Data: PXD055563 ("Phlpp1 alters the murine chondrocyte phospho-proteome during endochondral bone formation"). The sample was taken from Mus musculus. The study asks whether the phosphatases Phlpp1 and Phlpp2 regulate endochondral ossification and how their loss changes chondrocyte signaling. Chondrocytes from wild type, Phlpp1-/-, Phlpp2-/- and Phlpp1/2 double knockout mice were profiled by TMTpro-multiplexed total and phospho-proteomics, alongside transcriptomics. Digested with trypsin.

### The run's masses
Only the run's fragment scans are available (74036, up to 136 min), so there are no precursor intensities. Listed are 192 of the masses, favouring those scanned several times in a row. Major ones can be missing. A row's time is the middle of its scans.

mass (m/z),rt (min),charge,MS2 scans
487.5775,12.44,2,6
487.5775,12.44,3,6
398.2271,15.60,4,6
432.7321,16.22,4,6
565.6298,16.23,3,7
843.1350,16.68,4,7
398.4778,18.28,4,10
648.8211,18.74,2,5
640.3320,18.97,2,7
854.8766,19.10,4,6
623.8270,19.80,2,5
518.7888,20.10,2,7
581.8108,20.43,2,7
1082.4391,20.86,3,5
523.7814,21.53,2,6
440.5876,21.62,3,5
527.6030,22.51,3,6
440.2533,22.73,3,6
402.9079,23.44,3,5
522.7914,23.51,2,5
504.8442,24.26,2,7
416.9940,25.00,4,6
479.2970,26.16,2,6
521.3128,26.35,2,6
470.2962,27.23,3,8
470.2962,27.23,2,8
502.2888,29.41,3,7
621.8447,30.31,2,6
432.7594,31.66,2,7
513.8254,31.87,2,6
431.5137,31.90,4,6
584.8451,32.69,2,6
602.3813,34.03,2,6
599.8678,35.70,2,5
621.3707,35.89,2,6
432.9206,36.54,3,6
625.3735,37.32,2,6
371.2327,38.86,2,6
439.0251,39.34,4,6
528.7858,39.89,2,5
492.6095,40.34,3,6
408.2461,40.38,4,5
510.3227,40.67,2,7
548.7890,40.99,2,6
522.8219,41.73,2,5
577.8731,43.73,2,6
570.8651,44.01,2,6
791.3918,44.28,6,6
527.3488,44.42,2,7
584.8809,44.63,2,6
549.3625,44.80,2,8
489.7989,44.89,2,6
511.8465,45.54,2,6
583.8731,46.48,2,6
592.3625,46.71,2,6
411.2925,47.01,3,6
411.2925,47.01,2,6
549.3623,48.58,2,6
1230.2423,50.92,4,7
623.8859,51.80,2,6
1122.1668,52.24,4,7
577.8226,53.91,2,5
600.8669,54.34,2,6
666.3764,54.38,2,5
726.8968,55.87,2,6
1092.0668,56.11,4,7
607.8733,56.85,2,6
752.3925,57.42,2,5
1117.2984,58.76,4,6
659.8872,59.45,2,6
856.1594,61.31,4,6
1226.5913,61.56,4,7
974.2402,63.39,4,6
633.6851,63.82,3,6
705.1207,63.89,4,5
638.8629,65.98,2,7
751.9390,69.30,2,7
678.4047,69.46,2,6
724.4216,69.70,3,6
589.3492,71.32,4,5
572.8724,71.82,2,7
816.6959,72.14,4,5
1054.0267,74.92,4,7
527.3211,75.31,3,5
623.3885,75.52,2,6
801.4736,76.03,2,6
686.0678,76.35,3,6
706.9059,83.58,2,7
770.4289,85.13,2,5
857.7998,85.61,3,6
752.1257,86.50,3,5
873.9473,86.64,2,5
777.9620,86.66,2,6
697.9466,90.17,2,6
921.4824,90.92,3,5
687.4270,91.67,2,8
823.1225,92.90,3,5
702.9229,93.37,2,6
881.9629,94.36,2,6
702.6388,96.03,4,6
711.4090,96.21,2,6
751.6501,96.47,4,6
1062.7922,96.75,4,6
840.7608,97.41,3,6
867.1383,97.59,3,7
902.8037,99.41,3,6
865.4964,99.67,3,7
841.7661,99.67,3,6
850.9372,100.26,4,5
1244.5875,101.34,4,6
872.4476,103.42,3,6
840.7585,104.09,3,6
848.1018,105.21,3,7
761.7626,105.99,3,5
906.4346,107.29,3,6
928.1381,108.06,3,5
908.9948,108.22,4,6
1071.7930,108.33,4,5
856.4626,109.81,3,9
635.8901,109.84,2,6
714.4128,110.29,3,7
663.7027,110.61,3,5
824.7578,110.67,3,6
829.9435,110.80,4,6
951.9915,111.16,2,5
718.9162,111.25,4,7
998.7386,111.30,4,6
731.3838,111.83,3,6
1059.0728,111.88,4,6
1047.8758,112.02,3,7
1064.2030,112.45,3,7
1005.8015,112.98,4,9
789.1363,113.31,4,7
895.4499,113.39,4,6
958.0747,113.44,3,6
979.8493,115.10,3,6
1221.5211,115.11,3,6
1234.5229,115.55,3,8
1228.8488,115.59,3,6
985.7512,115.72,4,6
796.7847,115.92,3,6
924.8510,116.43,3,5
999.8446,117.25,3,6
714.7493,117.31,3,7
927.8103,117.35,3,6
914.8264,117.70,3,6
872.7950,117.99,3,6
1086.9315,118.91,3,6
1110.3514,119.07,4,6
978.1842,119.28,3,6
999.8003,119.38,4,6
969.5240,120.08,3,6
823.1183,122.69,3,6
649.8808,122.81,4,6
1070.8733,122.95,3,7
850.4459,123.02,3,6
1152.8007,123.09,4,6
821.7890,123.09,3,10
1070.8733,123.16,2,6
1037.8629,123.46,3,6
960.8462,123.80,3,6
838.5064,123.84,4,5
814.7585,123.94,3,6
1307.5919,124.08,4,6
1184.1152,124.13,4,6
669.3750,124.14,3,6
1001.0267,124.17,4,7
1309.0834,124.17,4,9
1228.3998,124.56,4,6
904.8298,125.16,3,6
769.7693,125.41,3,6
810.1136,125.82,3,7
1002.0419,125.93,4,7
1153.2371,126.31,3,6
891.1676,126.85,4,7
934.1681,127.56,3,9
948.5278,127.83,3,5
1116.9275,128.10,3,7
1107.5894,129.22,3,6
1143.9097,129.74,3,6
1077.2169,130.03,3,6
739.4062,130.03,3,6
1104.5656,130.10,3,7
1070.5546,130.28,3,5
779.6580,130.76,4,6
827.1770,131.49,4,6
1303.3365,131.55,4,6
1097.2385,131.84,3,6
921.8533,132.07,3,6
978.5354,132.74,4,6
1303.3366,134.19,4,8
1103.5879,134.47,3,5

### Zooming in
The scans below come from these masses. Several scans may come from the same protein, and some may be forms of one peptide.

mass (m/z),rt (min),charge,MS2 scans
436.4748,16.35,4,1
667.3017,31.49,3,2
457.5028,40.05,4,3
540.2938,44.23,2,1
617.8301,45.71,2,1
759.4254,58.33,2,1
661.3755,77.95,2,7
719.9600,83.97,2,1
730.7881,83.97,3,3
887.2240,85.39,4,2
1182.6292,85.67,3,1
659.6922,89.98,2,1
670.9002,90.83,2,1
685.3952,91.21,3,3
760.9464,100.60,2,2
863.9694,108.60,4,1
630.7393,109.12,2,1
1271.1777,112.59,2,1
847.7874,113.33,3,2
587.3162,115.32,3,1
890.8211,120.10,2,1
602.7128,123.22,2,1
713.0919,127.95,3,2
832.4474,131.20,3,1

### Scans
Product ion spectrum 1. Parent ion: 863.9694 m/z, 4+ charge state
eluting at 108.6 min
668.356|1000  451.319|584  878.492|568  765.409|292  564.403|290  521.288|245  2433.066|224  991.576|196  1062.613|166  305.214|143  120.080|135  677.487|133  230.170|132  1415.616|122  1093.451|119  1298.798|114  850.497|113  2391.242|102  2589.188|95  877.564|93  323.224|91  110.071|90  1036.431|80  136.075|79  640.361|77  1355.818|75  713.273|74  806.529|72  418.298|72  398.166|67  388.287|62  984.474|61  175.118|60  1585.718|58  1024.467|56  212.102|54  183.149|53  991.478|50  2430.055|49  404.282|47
Top candidate: [TMTpro]-SEFPILAPGGGEGEEVSHGPPQVAELLK[TMTpro]
Estimated confidence: fairly confident
From: A-kinase anchor protein 1, mitochondrial (Akap1, O08715)
Annotated peaks:
* 451.32 = y1
* 564.40 = y2
* 677.49 = y3
* 806.53 = y4
* 877.56 = y5
* 1298.80 = y9
* 1355.82 = y10
* 2391.24 = y21
* 521.29 = b2
* 668.36 = b3
* 765.41 = b4
* 878.49 = b5
* 991.58 = b6
* 1062.61 = b7
* 640.36 = a3
* 850.50 = a5
* 212.10 = internal PGG
* 398.17 = internal PGGGE
* 110.07 = imm H
* 120.08 = imm F
* 305.21 = tag ion

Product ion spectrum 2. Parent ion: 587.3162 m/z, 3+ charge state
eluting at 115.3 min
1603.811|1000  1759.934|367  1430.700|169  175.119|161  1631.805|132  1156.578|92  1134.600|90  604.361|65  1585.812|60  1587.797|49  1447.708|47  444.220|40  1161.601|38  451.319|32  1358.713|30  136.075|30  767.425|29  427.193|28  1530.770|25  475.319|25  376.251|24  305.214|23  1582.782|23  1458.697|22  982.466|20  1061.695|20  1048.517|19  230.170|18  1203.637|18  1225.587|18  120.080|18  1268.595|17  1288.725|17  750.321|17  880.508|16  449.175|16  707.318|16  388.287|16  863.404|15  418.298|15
Top candidate: unidentified

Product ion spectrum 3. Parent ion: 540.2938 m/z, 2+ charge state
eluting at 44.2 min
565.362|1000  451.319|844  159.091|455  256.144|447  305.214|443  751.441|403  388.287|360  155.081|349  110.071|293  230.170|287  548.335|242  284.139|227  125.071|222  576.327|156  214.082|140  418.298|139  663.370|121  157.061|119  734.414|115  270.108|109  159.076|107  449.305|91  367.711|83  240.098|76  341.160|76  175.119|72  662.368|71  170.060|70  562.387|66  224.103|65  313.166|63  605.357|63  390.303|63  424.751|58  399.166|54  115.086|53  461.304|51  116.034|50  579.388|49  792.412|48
Top candidate: SSGPWNK[TMTpro]
Estimated confidence: confident
From: Protein CDV3 (Cdv3, Q4VAA2)
Annotated peaks:
* 451.32 = y1
* 565.36 = y2
* 751.44 = y3
* 424.75 = y4^2
* 548.34 = y2-17
* 734.41 = y3-17
* 157.06 = b2-18
* 214.08 = b3-18
* 155.08 = internal GP
* 256.14 = internal PW-28
* 284.14 = internal PW
* 341.16 = internal GPW
* 159.09 = imm W
* 305.21 = tag ion

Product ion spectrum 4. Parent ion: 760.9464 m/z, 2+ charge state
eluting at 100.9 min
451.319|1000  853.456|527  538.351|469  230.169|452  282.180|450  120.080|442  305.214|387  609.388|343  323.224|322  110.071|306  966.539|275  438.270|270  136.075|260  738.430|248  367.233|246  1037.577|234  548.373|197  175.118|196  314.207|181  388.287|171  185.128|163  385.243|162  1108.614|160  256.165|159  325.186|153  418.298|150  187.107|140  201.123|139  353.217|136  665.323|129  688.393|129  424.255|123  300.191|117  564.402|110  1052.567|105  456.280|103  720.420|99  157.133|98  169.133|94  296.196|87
Top candidate: VSILAAIDEASK[TMTpro]
Estimated confidence: confident
From: Apolipoprotein A-I (APOA1, P15497, Bos taurus), a common contaminant
Annotated peaks:
* 451.32 = y1
* 538.35 = y2
* 609.39 = y3
* 738.43 = y4
* 853.46 = y5
* 966.54 = y6
* 1037.58 = y7
* 1108.61 = y8
* 187.11 = b2
* 300.19 = b3
* 720.42 = y4-18
* 282.18 = b3-18
* 1052.57 = b11-18
* 157.13 = internal LA-28
* 185.13 = internal LA
* 201.12 = internal SI
* 256.17 = internal LAA
* 296.20 = internal SIL-18
* 314.21 = internal SIL
* 385.24 = internal SILA
* 305.21 = tag ion

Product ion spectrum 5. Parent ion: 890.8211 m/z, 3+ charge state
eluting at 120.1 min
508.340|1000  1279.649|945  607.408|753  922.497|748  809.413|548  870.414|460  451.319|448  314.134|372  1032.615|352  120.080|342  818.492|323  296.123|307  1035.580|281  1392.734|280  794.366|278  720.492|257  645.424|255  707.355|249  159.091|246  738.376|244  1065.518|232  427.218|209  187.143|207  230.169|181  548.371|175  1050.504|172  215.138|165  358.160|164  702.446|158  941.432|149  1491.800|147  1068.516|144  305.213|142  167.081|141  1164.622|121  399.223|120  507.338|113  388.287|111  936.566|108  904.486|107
Top candidate: [TMTpro]-ADSEYPTWLFQVNLGPPK[TMTpro]
Estimated confidence: fairly confident
From: Large ribosomal subunit protein mL54 (Mrpl54, Q9CPW3)
Annotated peaks:
* 451.32 = y1
* 548.37 = y2
* 645.42 = y3
* 702.45 = y4
* 707.36 = b4
* 870.41 = b5
* 1068.52 = b7
* 1050.50 = b7-18
* 120.08 = imm F
* 159.09 = imm W
* 305.21 = tag ion

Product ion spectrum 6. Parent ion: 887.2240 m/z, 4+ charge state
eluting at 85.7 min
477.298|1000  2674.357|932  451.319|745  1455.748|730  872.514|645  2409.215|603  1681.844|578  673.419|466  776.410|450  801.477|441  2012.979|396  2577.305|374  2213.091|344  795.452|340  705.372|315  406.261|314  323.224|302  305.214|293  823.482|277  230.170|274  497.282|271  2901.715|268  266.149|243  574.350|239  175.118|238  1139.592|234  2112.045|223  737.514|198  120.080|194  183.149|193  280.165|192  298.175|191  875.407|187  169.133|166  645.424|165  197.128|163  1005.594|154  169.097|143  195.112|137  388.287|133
Top candidate: [TMTpro]-TAPVQAPPAPVTVTETPEPAMPSGVYRPPGAR
Estimated confidence: fairly confident
From: Protein CDV3 (Cdv3, Q4VAA2)
Annotated peaks:
* 175.12 = y1
* 497.28 = y5
* 1455.75 = y14
* 1681.84 = y16
* 2012.98 = y19
* 2112.05 = y20
* 2213.09 = y21
* 2409.22 = y23
* 2577.31 = y25
* 2674.36 = y26
* 406.26 = b1
* 477.30 = b2
* 574.35 = b3
* 673.42 = b4
* 801.48 = b5
* 872.51 = b6
* 1139.59 = y11-17
* 645.42 = a4
* 169.10 = internal AP
* 169.13 = internal PV-28
* 195.11 = internal PP
* 197.13 = internal PV
* 266.15 = internal APP
* 280.17 = internal PVT-18
* 298.18 = internal PVT
* 305.21 = tag ion

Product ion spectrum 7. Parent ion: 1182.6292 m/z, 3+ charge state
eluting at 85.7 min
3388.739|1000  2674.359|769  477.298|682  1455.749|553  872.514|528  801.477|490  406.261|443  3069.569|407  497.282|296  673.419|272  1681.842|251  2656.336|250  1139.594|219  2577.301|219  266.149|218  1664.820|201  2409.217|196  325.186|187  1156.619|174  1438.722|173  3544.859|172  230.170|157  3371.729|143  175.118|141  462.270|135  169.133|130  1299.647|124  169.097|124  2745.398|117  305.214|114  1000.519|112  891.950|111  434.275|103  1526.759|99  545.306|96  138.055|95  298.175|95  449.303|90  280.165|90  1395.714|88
Same neutral mass as scan 6, in a different charge state and at about the same time. Recurring here: scan 6's b6, y1, y5, y14, y16, y23, y25 and y26.
Top candidate: [TMTpro]-TAPVQAPPAPVTVTETPEPAMPSGVYRPPGAR
Estimated confidence: fairly confident
From: Protein CDV3 (Cdv3, Q4VAA2)
Annotated peaks:
* 175.12 = y1
* 497.28 = y5
* 1156.62 = y11
* 1455.75 = y14
* 1681.84 = y16
* 891.95 = y17^2
* 2409.22 = y23
* 2577.30 = y25
* 2674.36 = y26
* 2745.40 = y27
* 3069.57 = y30
* 406.26 = b1
* 477.30 = b2
* 673.42 = b4
* 801.48 = b5
* 872.51 = b6
* 3371.73 = b31
* 1139.59 = y11-17
* 1438.72 = y14-17
* 1664.82 = y16-17
* 2656.34 = y26-18
* 449.30 = a2
* 169.10 = internal AP
* 266.15 = internal APP
* 280.17 = internal PVT-18
* 298.18 = internal PVT
* 325.19 = internal PVQ
* 462.27 = internal PPAPV
* 305.21 = tag ion

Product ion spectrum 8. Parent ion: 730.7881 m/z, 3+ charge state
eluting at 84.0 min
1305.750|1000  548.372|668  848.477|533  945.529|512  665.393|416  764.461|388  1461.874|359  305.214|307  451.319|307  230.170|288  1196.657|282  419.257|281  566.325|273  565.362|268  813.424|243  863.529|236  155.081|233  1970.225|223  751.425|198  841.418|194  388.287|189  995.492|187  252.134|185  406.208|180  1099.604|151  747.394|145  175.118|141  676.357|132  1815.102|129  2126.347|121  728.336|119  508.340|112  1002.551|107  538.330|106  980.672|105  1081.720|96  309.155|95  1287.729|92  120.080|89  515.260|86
Top candidate: [TMTpro]-NFVVVM[Oxidation]VTK[TMTpro]PK[TMTpro]
Estimated confidence: confident
From: UV excision repair protein RAD23 homolog B (Rad23b, P54728)
Annotated peaks:
* 451.32 = y1
* 548.37 = y2
* 980.67 = y3
* 1081.72 = y4
* 419.26 = b1
* 566.33 = b2
* 665.39 = b3
* 764.46 = b4
* 863.53 = b5
* 538.33 = a2
* 120.08 = imm F
* 305.21 = tag ion

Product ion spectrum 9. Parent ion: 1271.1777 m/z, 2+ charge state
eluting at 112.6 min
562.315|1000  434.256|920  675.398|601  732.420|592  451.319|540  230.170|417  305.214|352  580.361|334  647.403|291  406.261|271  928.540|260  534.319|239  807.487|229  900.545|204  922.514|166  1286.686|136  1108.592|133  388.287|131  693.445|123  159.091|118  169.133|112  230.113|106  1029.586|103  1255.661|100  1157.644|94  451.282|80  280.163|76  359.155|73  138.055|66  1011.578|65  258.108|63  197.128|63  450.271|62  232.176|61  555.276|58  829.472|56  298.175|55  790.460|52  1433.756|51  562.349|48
Top candidate: [TMTpro]-EQLGPVTQEFWDNLEK[TMTpro]
Estimated confidence: confident
From: Apolipoprotein A-I (APOA1, P15497, Bos taurus), a common contaminant
Annotated peaks:
* 451.32 = y1
* 580.36 = y2
* 693.45 = y3
* 807.49 = y4
* 922.51 = y5
* 1108.59 = y6
* 1255.66 = y7
* 434.26 = b1
* 562.32 = b2
* 675.40 = b3
* 732.42 = b4
* 829.47 = b5
* 928.54 = b6
* 1029.59 = b7
* 1157.64 = b8
* 1286.69 = b9
* 1433.76 = b10
* 562.35 = y2-18
* 790.46 = y4-17
* 1011.58 = b7-18
* 406.26 = a1
* 534.32 = a2
* 647.40 = a3
* 900.55 = a6
* 169.13 = internal PV-28
* 197.13 = internal PV
* 230.11 = internal TQ
* 258.11 = internal QE
* 280.16 = internal PVT-18
* 298.18 = internal PVT
* 359.16 = internal TQE
* 555.28 = internal PVTQE
* 159.09 = imm W
* 305.21 = tag ion

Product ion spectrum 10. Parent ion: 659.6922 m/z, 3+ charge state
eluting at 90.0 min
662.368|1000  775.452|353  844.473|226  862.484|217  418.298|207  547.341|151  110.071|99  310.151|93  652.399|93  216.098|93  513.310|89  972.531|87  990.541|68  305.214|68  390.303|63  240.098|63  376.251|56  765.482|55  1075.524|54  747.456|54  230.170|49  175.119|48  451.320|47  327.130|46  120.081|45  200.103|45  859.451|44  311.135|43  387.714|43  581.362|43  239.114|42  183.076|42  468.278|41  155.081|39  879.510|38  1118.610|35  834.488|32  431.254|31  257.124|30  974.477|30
Top candidate: [TMTpro]-YLALHTDLLEEEAR
Estimated confidence: fairly confident
From: Splicing factor, suppressor of white-apricot homolog (Sfswap, Q3USH5)
Annotated peaks:
* 175.12 = y1
* 859.45 = y7
* 974.48 = y8
* 1075.52 = y9
* 468.28 = b1
* 581.36 = b2
* 652.40 = b3
* 765.48 = b4
* 1118.61 = b7
* 110.07 = imm H
* 305.21 = tag ion

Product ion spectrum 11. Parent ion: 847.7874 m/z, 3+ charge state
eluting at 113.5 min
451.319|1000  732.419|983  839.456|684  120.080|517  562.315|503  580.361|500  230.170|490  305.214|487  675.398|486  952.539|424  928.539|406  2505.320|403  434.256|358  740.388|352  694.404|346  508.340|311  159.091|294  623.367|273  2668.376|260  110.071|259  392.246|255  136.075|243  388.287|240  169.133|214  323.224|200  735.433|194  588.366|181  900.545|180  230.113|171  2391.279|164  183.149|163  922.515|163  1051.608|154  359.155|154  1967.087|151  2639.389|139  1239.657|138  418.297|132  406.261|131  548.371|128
The same neutral mass as scan 9, at another charge. The peaks in common include scan 9's b1, b2, b3, b4, b6, y1, y2 and y5.
Top candidate: [TMTpro]-EQLGPVTQEFWDNLEK[TMTpro]
Estimated confidence: confident
From: Apolipoprotein A-I (APOA1, P15497, Bos taurus), a common contaminant
Annotated peaks:
* 451.32 = y1
* 580.36 = y2
* 922.52 = y5
* 434.26 = b1
* 562.32 = b2
* 675.40 = b3
* 732.42 = b4
* 928.54 = b6
* 406.26 = a1
* 900.55 = a6
* 230.11 = internal TQ
* 359.16 = internal TQE
* 120.08 = imm F
* 159.09 = imm W
* 305.21 = tag ion

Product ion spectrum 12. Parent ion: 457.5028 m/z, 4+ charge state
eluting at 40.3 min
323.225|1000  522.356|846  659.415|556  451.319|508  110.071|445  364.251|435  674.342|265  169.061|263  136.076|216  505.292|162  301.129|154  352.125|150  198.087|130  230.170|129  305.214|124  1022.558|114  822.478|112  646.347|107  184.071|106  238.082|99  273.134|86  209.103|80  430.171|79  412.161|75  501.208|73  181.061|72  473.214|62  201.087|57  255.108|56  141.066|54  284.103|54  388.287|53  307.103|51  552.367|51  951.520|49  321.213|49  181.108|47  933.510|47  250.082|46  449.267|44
Top candidate: [TMTpro]-EGGGSLAEYHAK[TMTpro]
Estimated confidence: confident
From: Apolipoprotein A-I (APOA1, P15497, Bos taurus), a common contaminant
Annotated peaks:
* 451.32 = y1
* 522.36 = y2
* 659.42 = y3
* 822.48 = y4
* 951.52 = y5
* 1022.56 = y6
* 933.51 = y5-18
* 674.34 = b5-18
* 181.11 = internal HA-28
* 201.09 = internal AE
* 209.10 = internal HA
* 273.13 = internal YH-28
* 301.13 = internal YH
* 412.16 = internal EYH-18
* 430.17 = internal EYH
* 501.21 = internal AEYH
* 110.07 = imm H
* 136.08 = imm Y
* 305.21 = tag ion

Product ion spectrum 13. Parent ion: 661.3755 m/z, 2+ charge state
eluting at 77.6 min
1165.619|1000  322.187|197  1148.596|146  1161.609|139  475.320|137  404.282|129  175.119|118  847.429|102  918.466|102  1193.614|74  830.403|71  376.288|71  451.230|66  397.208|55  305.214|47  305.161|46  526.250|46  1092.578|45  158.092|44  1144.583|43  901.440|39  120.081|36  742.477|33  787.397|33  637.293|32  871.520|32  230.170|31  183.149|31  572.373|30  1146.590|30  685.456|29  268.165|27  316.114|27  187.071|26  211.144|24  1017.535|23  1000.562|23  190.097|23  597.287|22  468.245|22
Top candidate: [TMTpro]-VAPLGEEFR
Estimated confidence: confident
From: Apolipoprotein A-I (APOA1, P15497, Bos taurus), a common contaminant
Annotated peaks:
* 175.12 = y1
* 322.19 = y2
* 451.23 = y3
* 637.29 = y5
* 847.43 = y7
* 918.47 = y8
* 404.28 = b1
* 475.32 = b2
* 572.37 = b3
* 685.46 = b4
* 742.48 = b5
* 871.52 = b6
* 1000.56 = b7
* 158.09 = y1-17
* 305.16 = y2-17
* 830.40 = y7-17
* 901.44 = y8-17
* 376.29 = a1
* 183.15 = internal PL-28
* 187.07 = internal GE
* 211.14 = internal PL
* 268.17 = internal PLG
* 316.11 = internal GEE
* 397.21 = internal PLGE
* 526.25 = internal PLGEE
* 120.08 = imm F
* 305.21 = tag ion

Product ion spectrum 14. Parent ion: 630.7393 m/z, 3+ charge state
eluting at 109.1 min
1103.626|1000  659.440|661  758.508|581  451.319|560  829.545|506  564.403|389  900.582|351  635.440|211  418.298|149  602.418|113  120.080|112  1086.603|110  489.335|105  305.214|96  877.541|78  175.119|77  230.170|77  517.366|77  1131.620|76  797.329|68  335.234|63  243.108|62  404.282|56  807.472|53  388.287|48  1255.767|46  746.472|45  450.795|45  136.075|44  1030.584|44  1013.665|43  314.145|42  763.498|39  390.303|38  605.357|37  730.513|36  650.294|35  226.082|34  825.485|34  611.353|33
Top candidate: [TMTpro]-IALGVAAINQAIK[TMTpro]
Estimated confidence: confident
From: IQ motif containing GTPase activating protein 3 (Iqgap3, F8VQ29)
Annotated peaks:
* 451.32 = y1
* 564.40 = y2
* 635.44 = y3
* 763.50 = y4
* 877.54 = y5
* 418.30 = b1
* 489.34 = b2
* 602.42 = b3
* 659.44 = b4
* 758.51 = b5
* 829.55 = b6
* 900.58 = b7
* 1013.67 = b8
* 1255.77 = b10
* 746.47 = y4-17
* 390.30 = a1
* 730.51 = a5
* 243.11 = internal NQ
* 314.15 = internal NQA
* 305.21 = tag ion

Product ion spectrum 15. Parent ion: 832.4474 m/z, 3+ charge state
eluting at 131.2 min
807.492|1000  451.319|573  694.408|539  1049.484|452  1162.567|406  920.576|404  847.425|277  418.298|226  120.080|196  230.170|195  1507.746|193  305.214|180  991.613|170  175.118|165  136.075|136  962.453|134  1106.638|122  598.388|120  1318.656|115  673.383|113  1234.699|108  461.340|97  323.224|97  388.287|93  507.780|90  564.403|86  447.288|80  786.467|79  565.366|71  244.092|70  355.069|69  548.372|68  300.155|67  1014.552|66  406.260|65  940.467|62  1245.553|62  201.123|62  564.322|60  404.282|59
Top candidate: [TMTpro]-IFELLADAGVISDSTNGALER
Estimated confidence: confident
From: Protein furry homolog (Fry, E9Q8I9)
Annotated peaks:
* 175.12 = y1
* 847.43 = y8
* 962.45 = y9
* 1049.48 = y10
* 1162.57 = y11
* 1318.66 = y13
* 418.30 = b1
* 565.37 = b2
* 694.41 = b3
* 807.49 = b4
* 920.58 = b5
* 991.61 = b6
* 1106.64 = b7
* 1234.70 = b9
* 201.12 = internal IS
* 244.09 = internal DAG
* 300.16 = internal LAD
* 120.08 = imm F
* 305.21 = tag ion

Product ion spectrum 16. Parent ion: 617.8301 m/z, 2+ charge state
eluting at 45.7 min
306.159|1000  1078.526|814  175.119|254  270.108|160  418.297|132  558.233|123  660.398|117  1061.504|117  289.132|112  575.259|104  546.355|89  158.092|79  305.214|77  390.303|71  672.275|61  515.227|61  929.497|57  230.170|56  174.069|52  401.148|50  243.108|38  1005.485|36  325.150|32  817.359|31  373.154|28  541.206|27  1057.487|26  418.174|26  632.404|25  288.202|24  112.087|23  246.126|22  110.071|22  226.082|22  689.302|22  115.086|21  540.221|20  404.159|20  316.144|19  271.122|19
Top candidate: [TMTpro]-LQNPGDMR
Estimated confidence: confident
From: DNA-directed RNA polymerase I subunit RPA49 (Polr1e, Q8K202)
Annotated peaks:
* 175.12 = y1
* 306.16 = y2
* 575.26 = y5
* 689.30 = y6
* 817.36 = y7
* 418.30 = b1
* 546.36 = b2
* 660.40 = b3
* 929.50 = b6
* 158.09 = y1-17
* 289.13 = y2-17
* 404.16 = y3-17
* 558.23 = y5-17
* 672.28 = y6-17
* 390.30 = a1
* 632.40 = a3
* 243.11 = internal QN
* 270.11 = internal PGD
* 401.15 = internal PGDM
* 112.09 = imm R-17
* 305.21 = tag ion

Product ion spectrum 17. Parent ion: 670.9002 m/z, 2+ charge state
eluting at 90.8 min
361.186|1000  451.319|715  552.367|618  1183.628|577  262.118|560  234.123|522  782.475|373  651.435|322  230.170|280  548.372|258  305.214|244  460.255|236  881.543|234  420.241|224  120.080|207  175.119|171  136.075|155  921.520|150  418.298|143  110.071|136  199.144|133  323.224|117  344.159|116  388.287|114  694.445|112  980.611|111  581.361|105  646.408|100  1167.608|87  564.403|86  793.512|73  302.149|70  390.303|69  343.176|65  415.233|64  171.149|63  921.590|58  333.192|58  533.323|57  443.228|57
Top candidate: NFVVVMVTK[TMTpro]
Estimated confidence: confident
From: UV excision repair protein RAD23 homolog B (Rad23b, P54728) (or a close relative)
Annotated peaks:
* 451.32 = y1
* 552.37 = y2
* 651.44 = y3
* 782.48 = y4
* 881.54 = y5
* 980.61 = y6
* 262.12 = b2
* 361.19 = b3
* 460.26 = b4
* 343.18 = b3-18
* 344.16 = b3-17
* 443.23 = b4-17
* 234.12 = a2
* 333.19 = a3
* 171.15 = internal VV-28
* 199.14 = internal VV
* 120.08 = imm F
* 305.21 = tag ion

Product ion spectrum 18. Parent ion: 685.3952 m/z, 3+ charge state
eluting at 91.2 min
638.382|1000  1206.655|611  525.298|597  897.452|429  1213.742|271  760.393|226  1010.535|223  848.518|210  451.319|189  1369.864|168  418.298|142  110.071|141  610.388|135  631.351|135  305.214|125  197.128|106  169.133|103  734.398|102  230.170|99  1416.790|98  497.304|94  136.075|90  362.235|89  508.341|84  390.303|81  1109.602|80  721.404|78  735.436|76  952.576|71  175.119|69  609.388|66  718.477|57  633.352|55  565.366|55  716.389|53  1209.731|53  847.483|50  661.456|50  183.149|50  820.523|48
Top candidate: [TMTpro]-GYIPIPVIHEQNITR
Estimated confidence: confident
From: BAG family molecular chaperone regulator 3 (Bag3, Q9JLV1)
Annotated peaks:
* 175.12 = y1
* 631.35 = y5
* 760.39 = y6
* 897.45 = y7
* 1010.54 = y8
* 1109.60 = y9
* 1206.66 = y10
* 1416.79 = y12
* 362.24 = b1
* 525.30 = b2
* 638.38 = b3
* 735.44 = b4
* 848.52 = b5
* 497.30 = a2
* 610.39 = a3
* 820.52 = a5
* 169.13 = internal PV-28
* 197.13 = internal PV
* 110.07 = imm H
* 136.08 = imm Y
* 305.21 = tag ion

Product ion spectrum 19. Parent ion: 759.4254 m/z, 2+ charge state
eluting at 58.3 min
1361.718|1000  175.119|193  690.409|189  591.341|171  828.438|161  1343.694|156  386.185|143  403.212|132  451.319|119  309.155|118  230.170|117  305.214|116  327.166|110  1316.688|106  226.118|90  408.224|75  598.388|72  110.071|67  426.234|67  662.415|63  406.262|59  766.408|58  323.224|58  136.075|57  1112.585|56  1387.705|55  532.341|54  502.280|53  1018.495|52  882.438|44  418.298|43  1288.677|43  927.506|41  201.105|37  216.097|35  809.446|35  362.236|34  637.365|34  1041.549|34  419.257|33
Top candidate: [TMTpro]-TANVPQTVPMR
Estimated confidence: confident
From: Transcriptional coactivator YAP1 (Yap1, P46938)
Annotated peaks:
* 175.12 = y1
* 403.21 = y3
* 502.28 = y4
* 828.44 = y7
* 927.51 = y8
* 1041.55 = y9
* 1112.59 = y10
* 406.26 = b1
* 591.34 = b3
* 690.41 = b4
* 386.19 = y3-17
* 662.42 = a4
* 309.16 = internal PQT-18
* 327.17 = internal PQT
* 426.23 = internal VPQT
* 305.21 = tag ion

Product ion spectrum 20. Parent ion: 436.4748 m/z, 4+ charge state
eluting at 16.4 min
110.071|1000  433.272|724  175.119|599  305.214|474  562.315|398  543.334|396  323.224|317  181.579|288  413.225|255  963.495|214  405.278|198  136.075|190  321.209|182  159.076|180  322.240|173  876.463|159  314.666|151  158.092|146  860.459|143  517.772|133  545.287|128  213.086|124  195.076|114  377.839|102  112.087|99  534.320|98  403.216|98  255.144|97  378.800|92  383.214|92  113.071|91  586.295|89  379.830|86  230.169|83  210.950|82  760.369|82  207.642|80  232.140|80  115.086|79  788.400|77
Top candidate: [TMTpro]-QEM[Oxidation]ASASSSQR[Dimethyl]GR
Estimated confidence: leaning
From: Heterogeneous nuclear ribonucleoprotein A1 (Hnrnpa1, P49312), if the peptide is right
Annotated peaks:
* 175.12 = y1
* 232.14 = y2
* 403.22 = y7^2
* 876.46 = y8
* 963.50 = y9
* 517.77 = y10^2
* 433.27 = b1
* 562.32 = b2
* 158.09 = y1-17
* 788.40 = y7-17
* 545.29 = b2-17
* 405.28 = a1
* 534.32 = a2
* 112.09 = imm R-17
* 305.21 = tag ion

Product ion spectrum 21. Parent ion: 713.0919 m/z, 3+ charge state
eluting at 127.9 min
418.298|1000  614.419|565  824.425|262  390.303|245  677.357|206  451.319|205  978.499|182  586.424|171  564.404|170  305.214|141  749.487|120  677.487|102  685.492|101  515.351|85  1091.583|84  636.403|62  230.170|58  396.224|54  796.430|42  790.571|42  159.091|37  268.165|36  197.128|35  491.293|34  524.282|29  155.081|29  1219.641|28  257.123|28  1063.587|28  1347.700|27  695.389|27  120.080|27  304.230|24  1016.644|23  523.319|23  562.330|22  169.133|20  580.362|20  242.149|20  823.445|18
Top candidate: [TMTpro]-WADFPGLQQLLLK[TMTpro]
Estimated confidence: confident
From: Protein furry homolog (Fry, E9Q8I9)
Annotated peaks:
* 451.32 = y1
* 564.40 = y2
* 677.49 = y3
* 790.57 = y4
* 491.29 = b1
* 562.33 = b2
* 677.36 = b3
* 824.43 = b4
* 978.50 = b6
* 1091.58 = b7
* 1219.64 = b8
* 1347.70 = b9
* 796.43 = a4
* 1063.59 = a7
* 268.17 = internal PGL
* 396.22 = internal PGLQ
* 524.28 = internal PGLQQ
* 120.08 = imm F
* 159.09 = imm W
* 305.21 = tag ion

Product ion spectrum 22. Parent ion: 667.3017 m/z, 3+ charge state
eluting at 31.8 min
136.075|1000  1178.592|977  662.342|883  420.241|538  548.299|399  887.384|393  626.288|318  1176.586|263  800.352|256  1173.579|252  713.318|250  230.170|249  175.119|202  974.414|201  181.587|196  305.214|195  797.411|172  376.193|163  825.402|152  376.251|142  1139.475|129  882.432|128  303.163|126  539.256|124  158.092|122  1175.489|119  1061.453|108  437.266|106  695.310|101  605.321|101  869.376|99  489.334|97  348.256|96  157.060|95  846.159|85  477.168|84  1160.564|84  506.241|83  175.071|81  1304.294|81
Top candidate: [TMTpro]-N[Deamidated]QGGYGGSSSSSSYGSGR
Estimated confidence: confident
From: Heterogeneous nuclear ribonucleoprotein A1 (Hnrnpa1, P49312)
Annotated peaks:
* 175.12 = y1
* 376.19 = y4
* 539.26 = y5
* 626.29 = y6
* 713.32 = y7
* 800.35 = y8
* 887.38 = y9
* 974.41 = y10
* 1061.45 = y11
* 1175.49 = y13
* 420.24 = b1
* 548.30 = b2
* 605.32 = b3
* 662.34 = b4
* 825.40 = b5
* 882.43 = b6
* 158.09 = y1-17
* 695.31 = y7-18
* 869.38 = y9-18
* 797.41 = a5
* 157.06 = internal SS-18
* 175.07 = internal SS
* 136.08 = imm Y
* 305.21 = tag ion

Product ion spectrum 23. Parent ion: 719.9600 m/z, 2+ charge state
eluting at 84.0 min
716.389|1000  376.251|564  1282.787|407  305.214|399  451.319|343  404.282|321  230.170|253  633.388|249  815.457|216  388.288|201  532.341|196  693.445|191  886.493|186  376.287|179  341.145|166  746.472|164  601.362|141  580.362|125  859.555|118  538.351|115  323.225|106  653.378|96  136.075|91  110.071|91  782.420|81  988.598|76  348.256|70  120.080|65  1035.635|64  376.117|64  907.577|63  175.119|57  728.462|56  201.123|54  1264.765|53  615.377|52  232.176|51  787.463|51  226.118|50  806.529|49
Top candidate: [TMTpro]-VQTILEK[TMTpro]
Estimated confidence: confident
From: BAG family molecular chaperone regulator 3 (Bag3, Q9JLV1)
Annotated peaks:
* 451.32 = y1
* 580.36 = y2
* 693.45 = y3
* 806.53 = y4
* 907.58 = y5
* 1035.64 = y6
* 404.28 = b1
* 532.34 = b2
* 633.39 = b3
* 746.47 = b4
* 859.56 = b5
* 988.60 = b6
* 615.38 = b3-18
* 728.46 = b4-18
* 376.29 = a1
* 305.21 = tag ion
Likely interfering peptide: [TMTpro]-APQDVAMEDLEDK[TMTpro]S (3+, m/z 719.37): y2 538.35, b3 601.36, y3 653.38, b4 716.39, y4 782.42, b5 815.46, b6 886.49

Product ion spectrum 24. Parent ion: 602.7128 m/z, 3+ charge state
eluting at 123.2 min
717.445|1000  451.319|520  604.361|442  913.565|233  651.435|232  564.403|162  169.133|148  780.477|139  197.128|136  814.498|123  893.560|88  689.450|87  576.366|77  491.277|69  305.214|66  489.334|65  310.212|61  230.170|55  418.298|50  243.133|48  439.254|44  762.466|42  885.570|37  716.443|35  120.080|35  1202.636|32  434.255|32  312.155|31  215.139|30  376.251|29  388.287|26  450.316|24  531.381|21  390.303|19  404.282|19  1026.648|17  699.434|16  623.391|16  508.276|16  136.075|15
Top candidate: [TMTpro]-Q[Deamidated]GLLPVLESLK[TMTpro]
Estimated confidence: confident
From: Apolipoprotein A-I (APOA1, P15497, Bos taurus), a common contaminant
Annotated peaks:
* 451.32 = y1
* 564.40 = y2
* 651.44 = y3
* 780.48 = y4
* 893.56 = y5
* 434.26 = b1
* 491.28 = b2
* 604.36 = b3
* 717.45 = b4
* 814.50 = b5
* 913.57 = b6
* 1026.65 = b7
* 762.47 = y4-18
* 699.43 = b4-18
* 576.37 = a3
* 689.45 = a4
* 885.57 = a6
* 169.13 = internal PV-28
* 197.13 = internal PV
* 215.14 = internal LE-28
* 243.13 = internal LE
* 310.21 = internal LPV
* 439.25 = internal PVLE
* 305.21 = tag ion

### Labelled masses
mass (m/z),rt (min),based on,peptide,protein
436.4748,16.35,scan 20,[TMTpro]-QEM[Oxidation]ASASSSQR[Dimethyl]GR (uncertain),"Hnrnpa1, if the peptide is right"
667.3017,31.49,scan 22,[TMTpro]-N[Deamidated]QGGYGGSSSSSSYGSGR,Hnrnpa1
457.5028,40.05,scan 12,[TMTpro]-EGGGSLAEYHAK[TMTpro],"APOA1 of Bos taurus, a contaminant"
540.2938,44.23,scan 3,SSGPWNK[TMTpro],Cdv3
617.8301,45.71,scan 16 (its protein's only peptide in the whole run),[TMTpro]-LQNPGDMR,Polr1e (rests on one peptide)
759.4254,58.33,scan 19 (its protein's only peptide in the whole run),[TMTpro]-TANVPQTVPMR,Yap1 (rests on one peptide)
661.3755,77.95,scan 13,[TMTpro]-VAPLGEEFR,"APOA1 of Bos taurus, a contaminant"
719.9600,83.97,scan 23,[TMTpro]-VQTILEK[TMTpro],Bag3
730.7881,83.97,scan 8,[TMTpro]-NFVVVM[Oxidation]VTK[TMTpro]PK[TMTpro],Rad23b
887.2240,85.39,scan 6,[TMTpro]-TAPVQAPPAPVTVTETPEPAMPSGVYRPPGAR,Cdv3
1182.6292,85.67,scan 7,[TMTpro]-TAPVQAPPAPVTVTETPEPAMPSGVYRPPGAR,Cdv3
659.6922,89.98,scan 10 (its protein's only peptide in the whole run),[TMTpro]-YLALHTDLLEEEAR,Sfswap (rests on one peptide)
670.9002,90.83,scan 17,NFVVVMVTK[TMTpro],Rad23b (or a close relative)
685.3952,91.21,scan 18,[TMTpro]-GYIPIPVIHEQNITR,Bag3
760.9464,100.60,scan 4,VSILAAIDEASK[TMTpro],"APOA1 of Bos taurus, a contaminant"
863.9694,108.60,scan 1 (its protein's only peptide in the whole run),[TMTpro]-SEFPILAPGGGEGEEVSHGPPQVAELLK[TMTpro],Akap1 (rests on one peptide)
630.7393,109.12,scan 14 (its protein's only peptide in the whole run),[TMTpro]-IALGVAAINQAIK[TMTpro],Iqgap3 (rests on one peptide)
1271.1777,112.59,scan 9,[TMTpro]-EQLGPVTQEFWDNLEK[TMTpro],"APOA1 of Bos taurus, a contaminant"
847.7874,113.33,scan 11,[TMTpro]-EQLGPVTQEFWDNLEK[TMTpro],"APOA1 of Bos taurus, a contaminant"
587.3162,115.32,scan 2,unlabelled,-
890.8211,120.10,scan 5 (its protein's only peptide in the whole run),[TMTpro]-ADSEYPTWLFQVNLGPPK[TMTpro],Mrpl54 (rests on one peptide)
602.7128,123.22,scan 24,[TMTpro]-Q[Deamidated]GLLPVLESLK[TMTpro],"APOA1 of Bos taurus, a contaminant"
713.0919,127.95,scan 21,[TMTpro]-WADFPGLQQLLLK[TMTpro],Fry
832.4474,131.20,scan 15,[TMTpro]-IFELLADAGVISDSTNGALER,Fry

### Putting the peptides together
- Scans 3, 6 and 7: 2 peptides of Protein CDV3 (Cdv3, Q4VAA2). These scans cover residues 160-198 of its 281 residues.
- Scans 4, 9, 11, 12, 13 and 24: 5 peptides of Apolipoprotein A-I (APOA1, P15497, Bos taurus), a common contaminant. These scans cover residues 85-100, 142-150, 206-217 and 238-260 of its 265 residues.
- Scans 8 and 17: 2 peptides of UV excision repair protein RAD23 homolog B (Rad23b, P54728). These scans cover residues 68-78 of its 416 residues. 1 of the peptides could also come from a close relative.
- Scans 15 and 21: 2 peptides of Protein furry homolog (Fry, E9Q8I9). These scans cover residues 1036-1056 and 2102-2114 of its 3020 residues.
- Scans 18 and 23: 2 peptides of BAG family molecular chaperone regulator 3 (Bag3, Q9JLV1). These scans cover residues 210-224 and 492-498 of its 577 residues.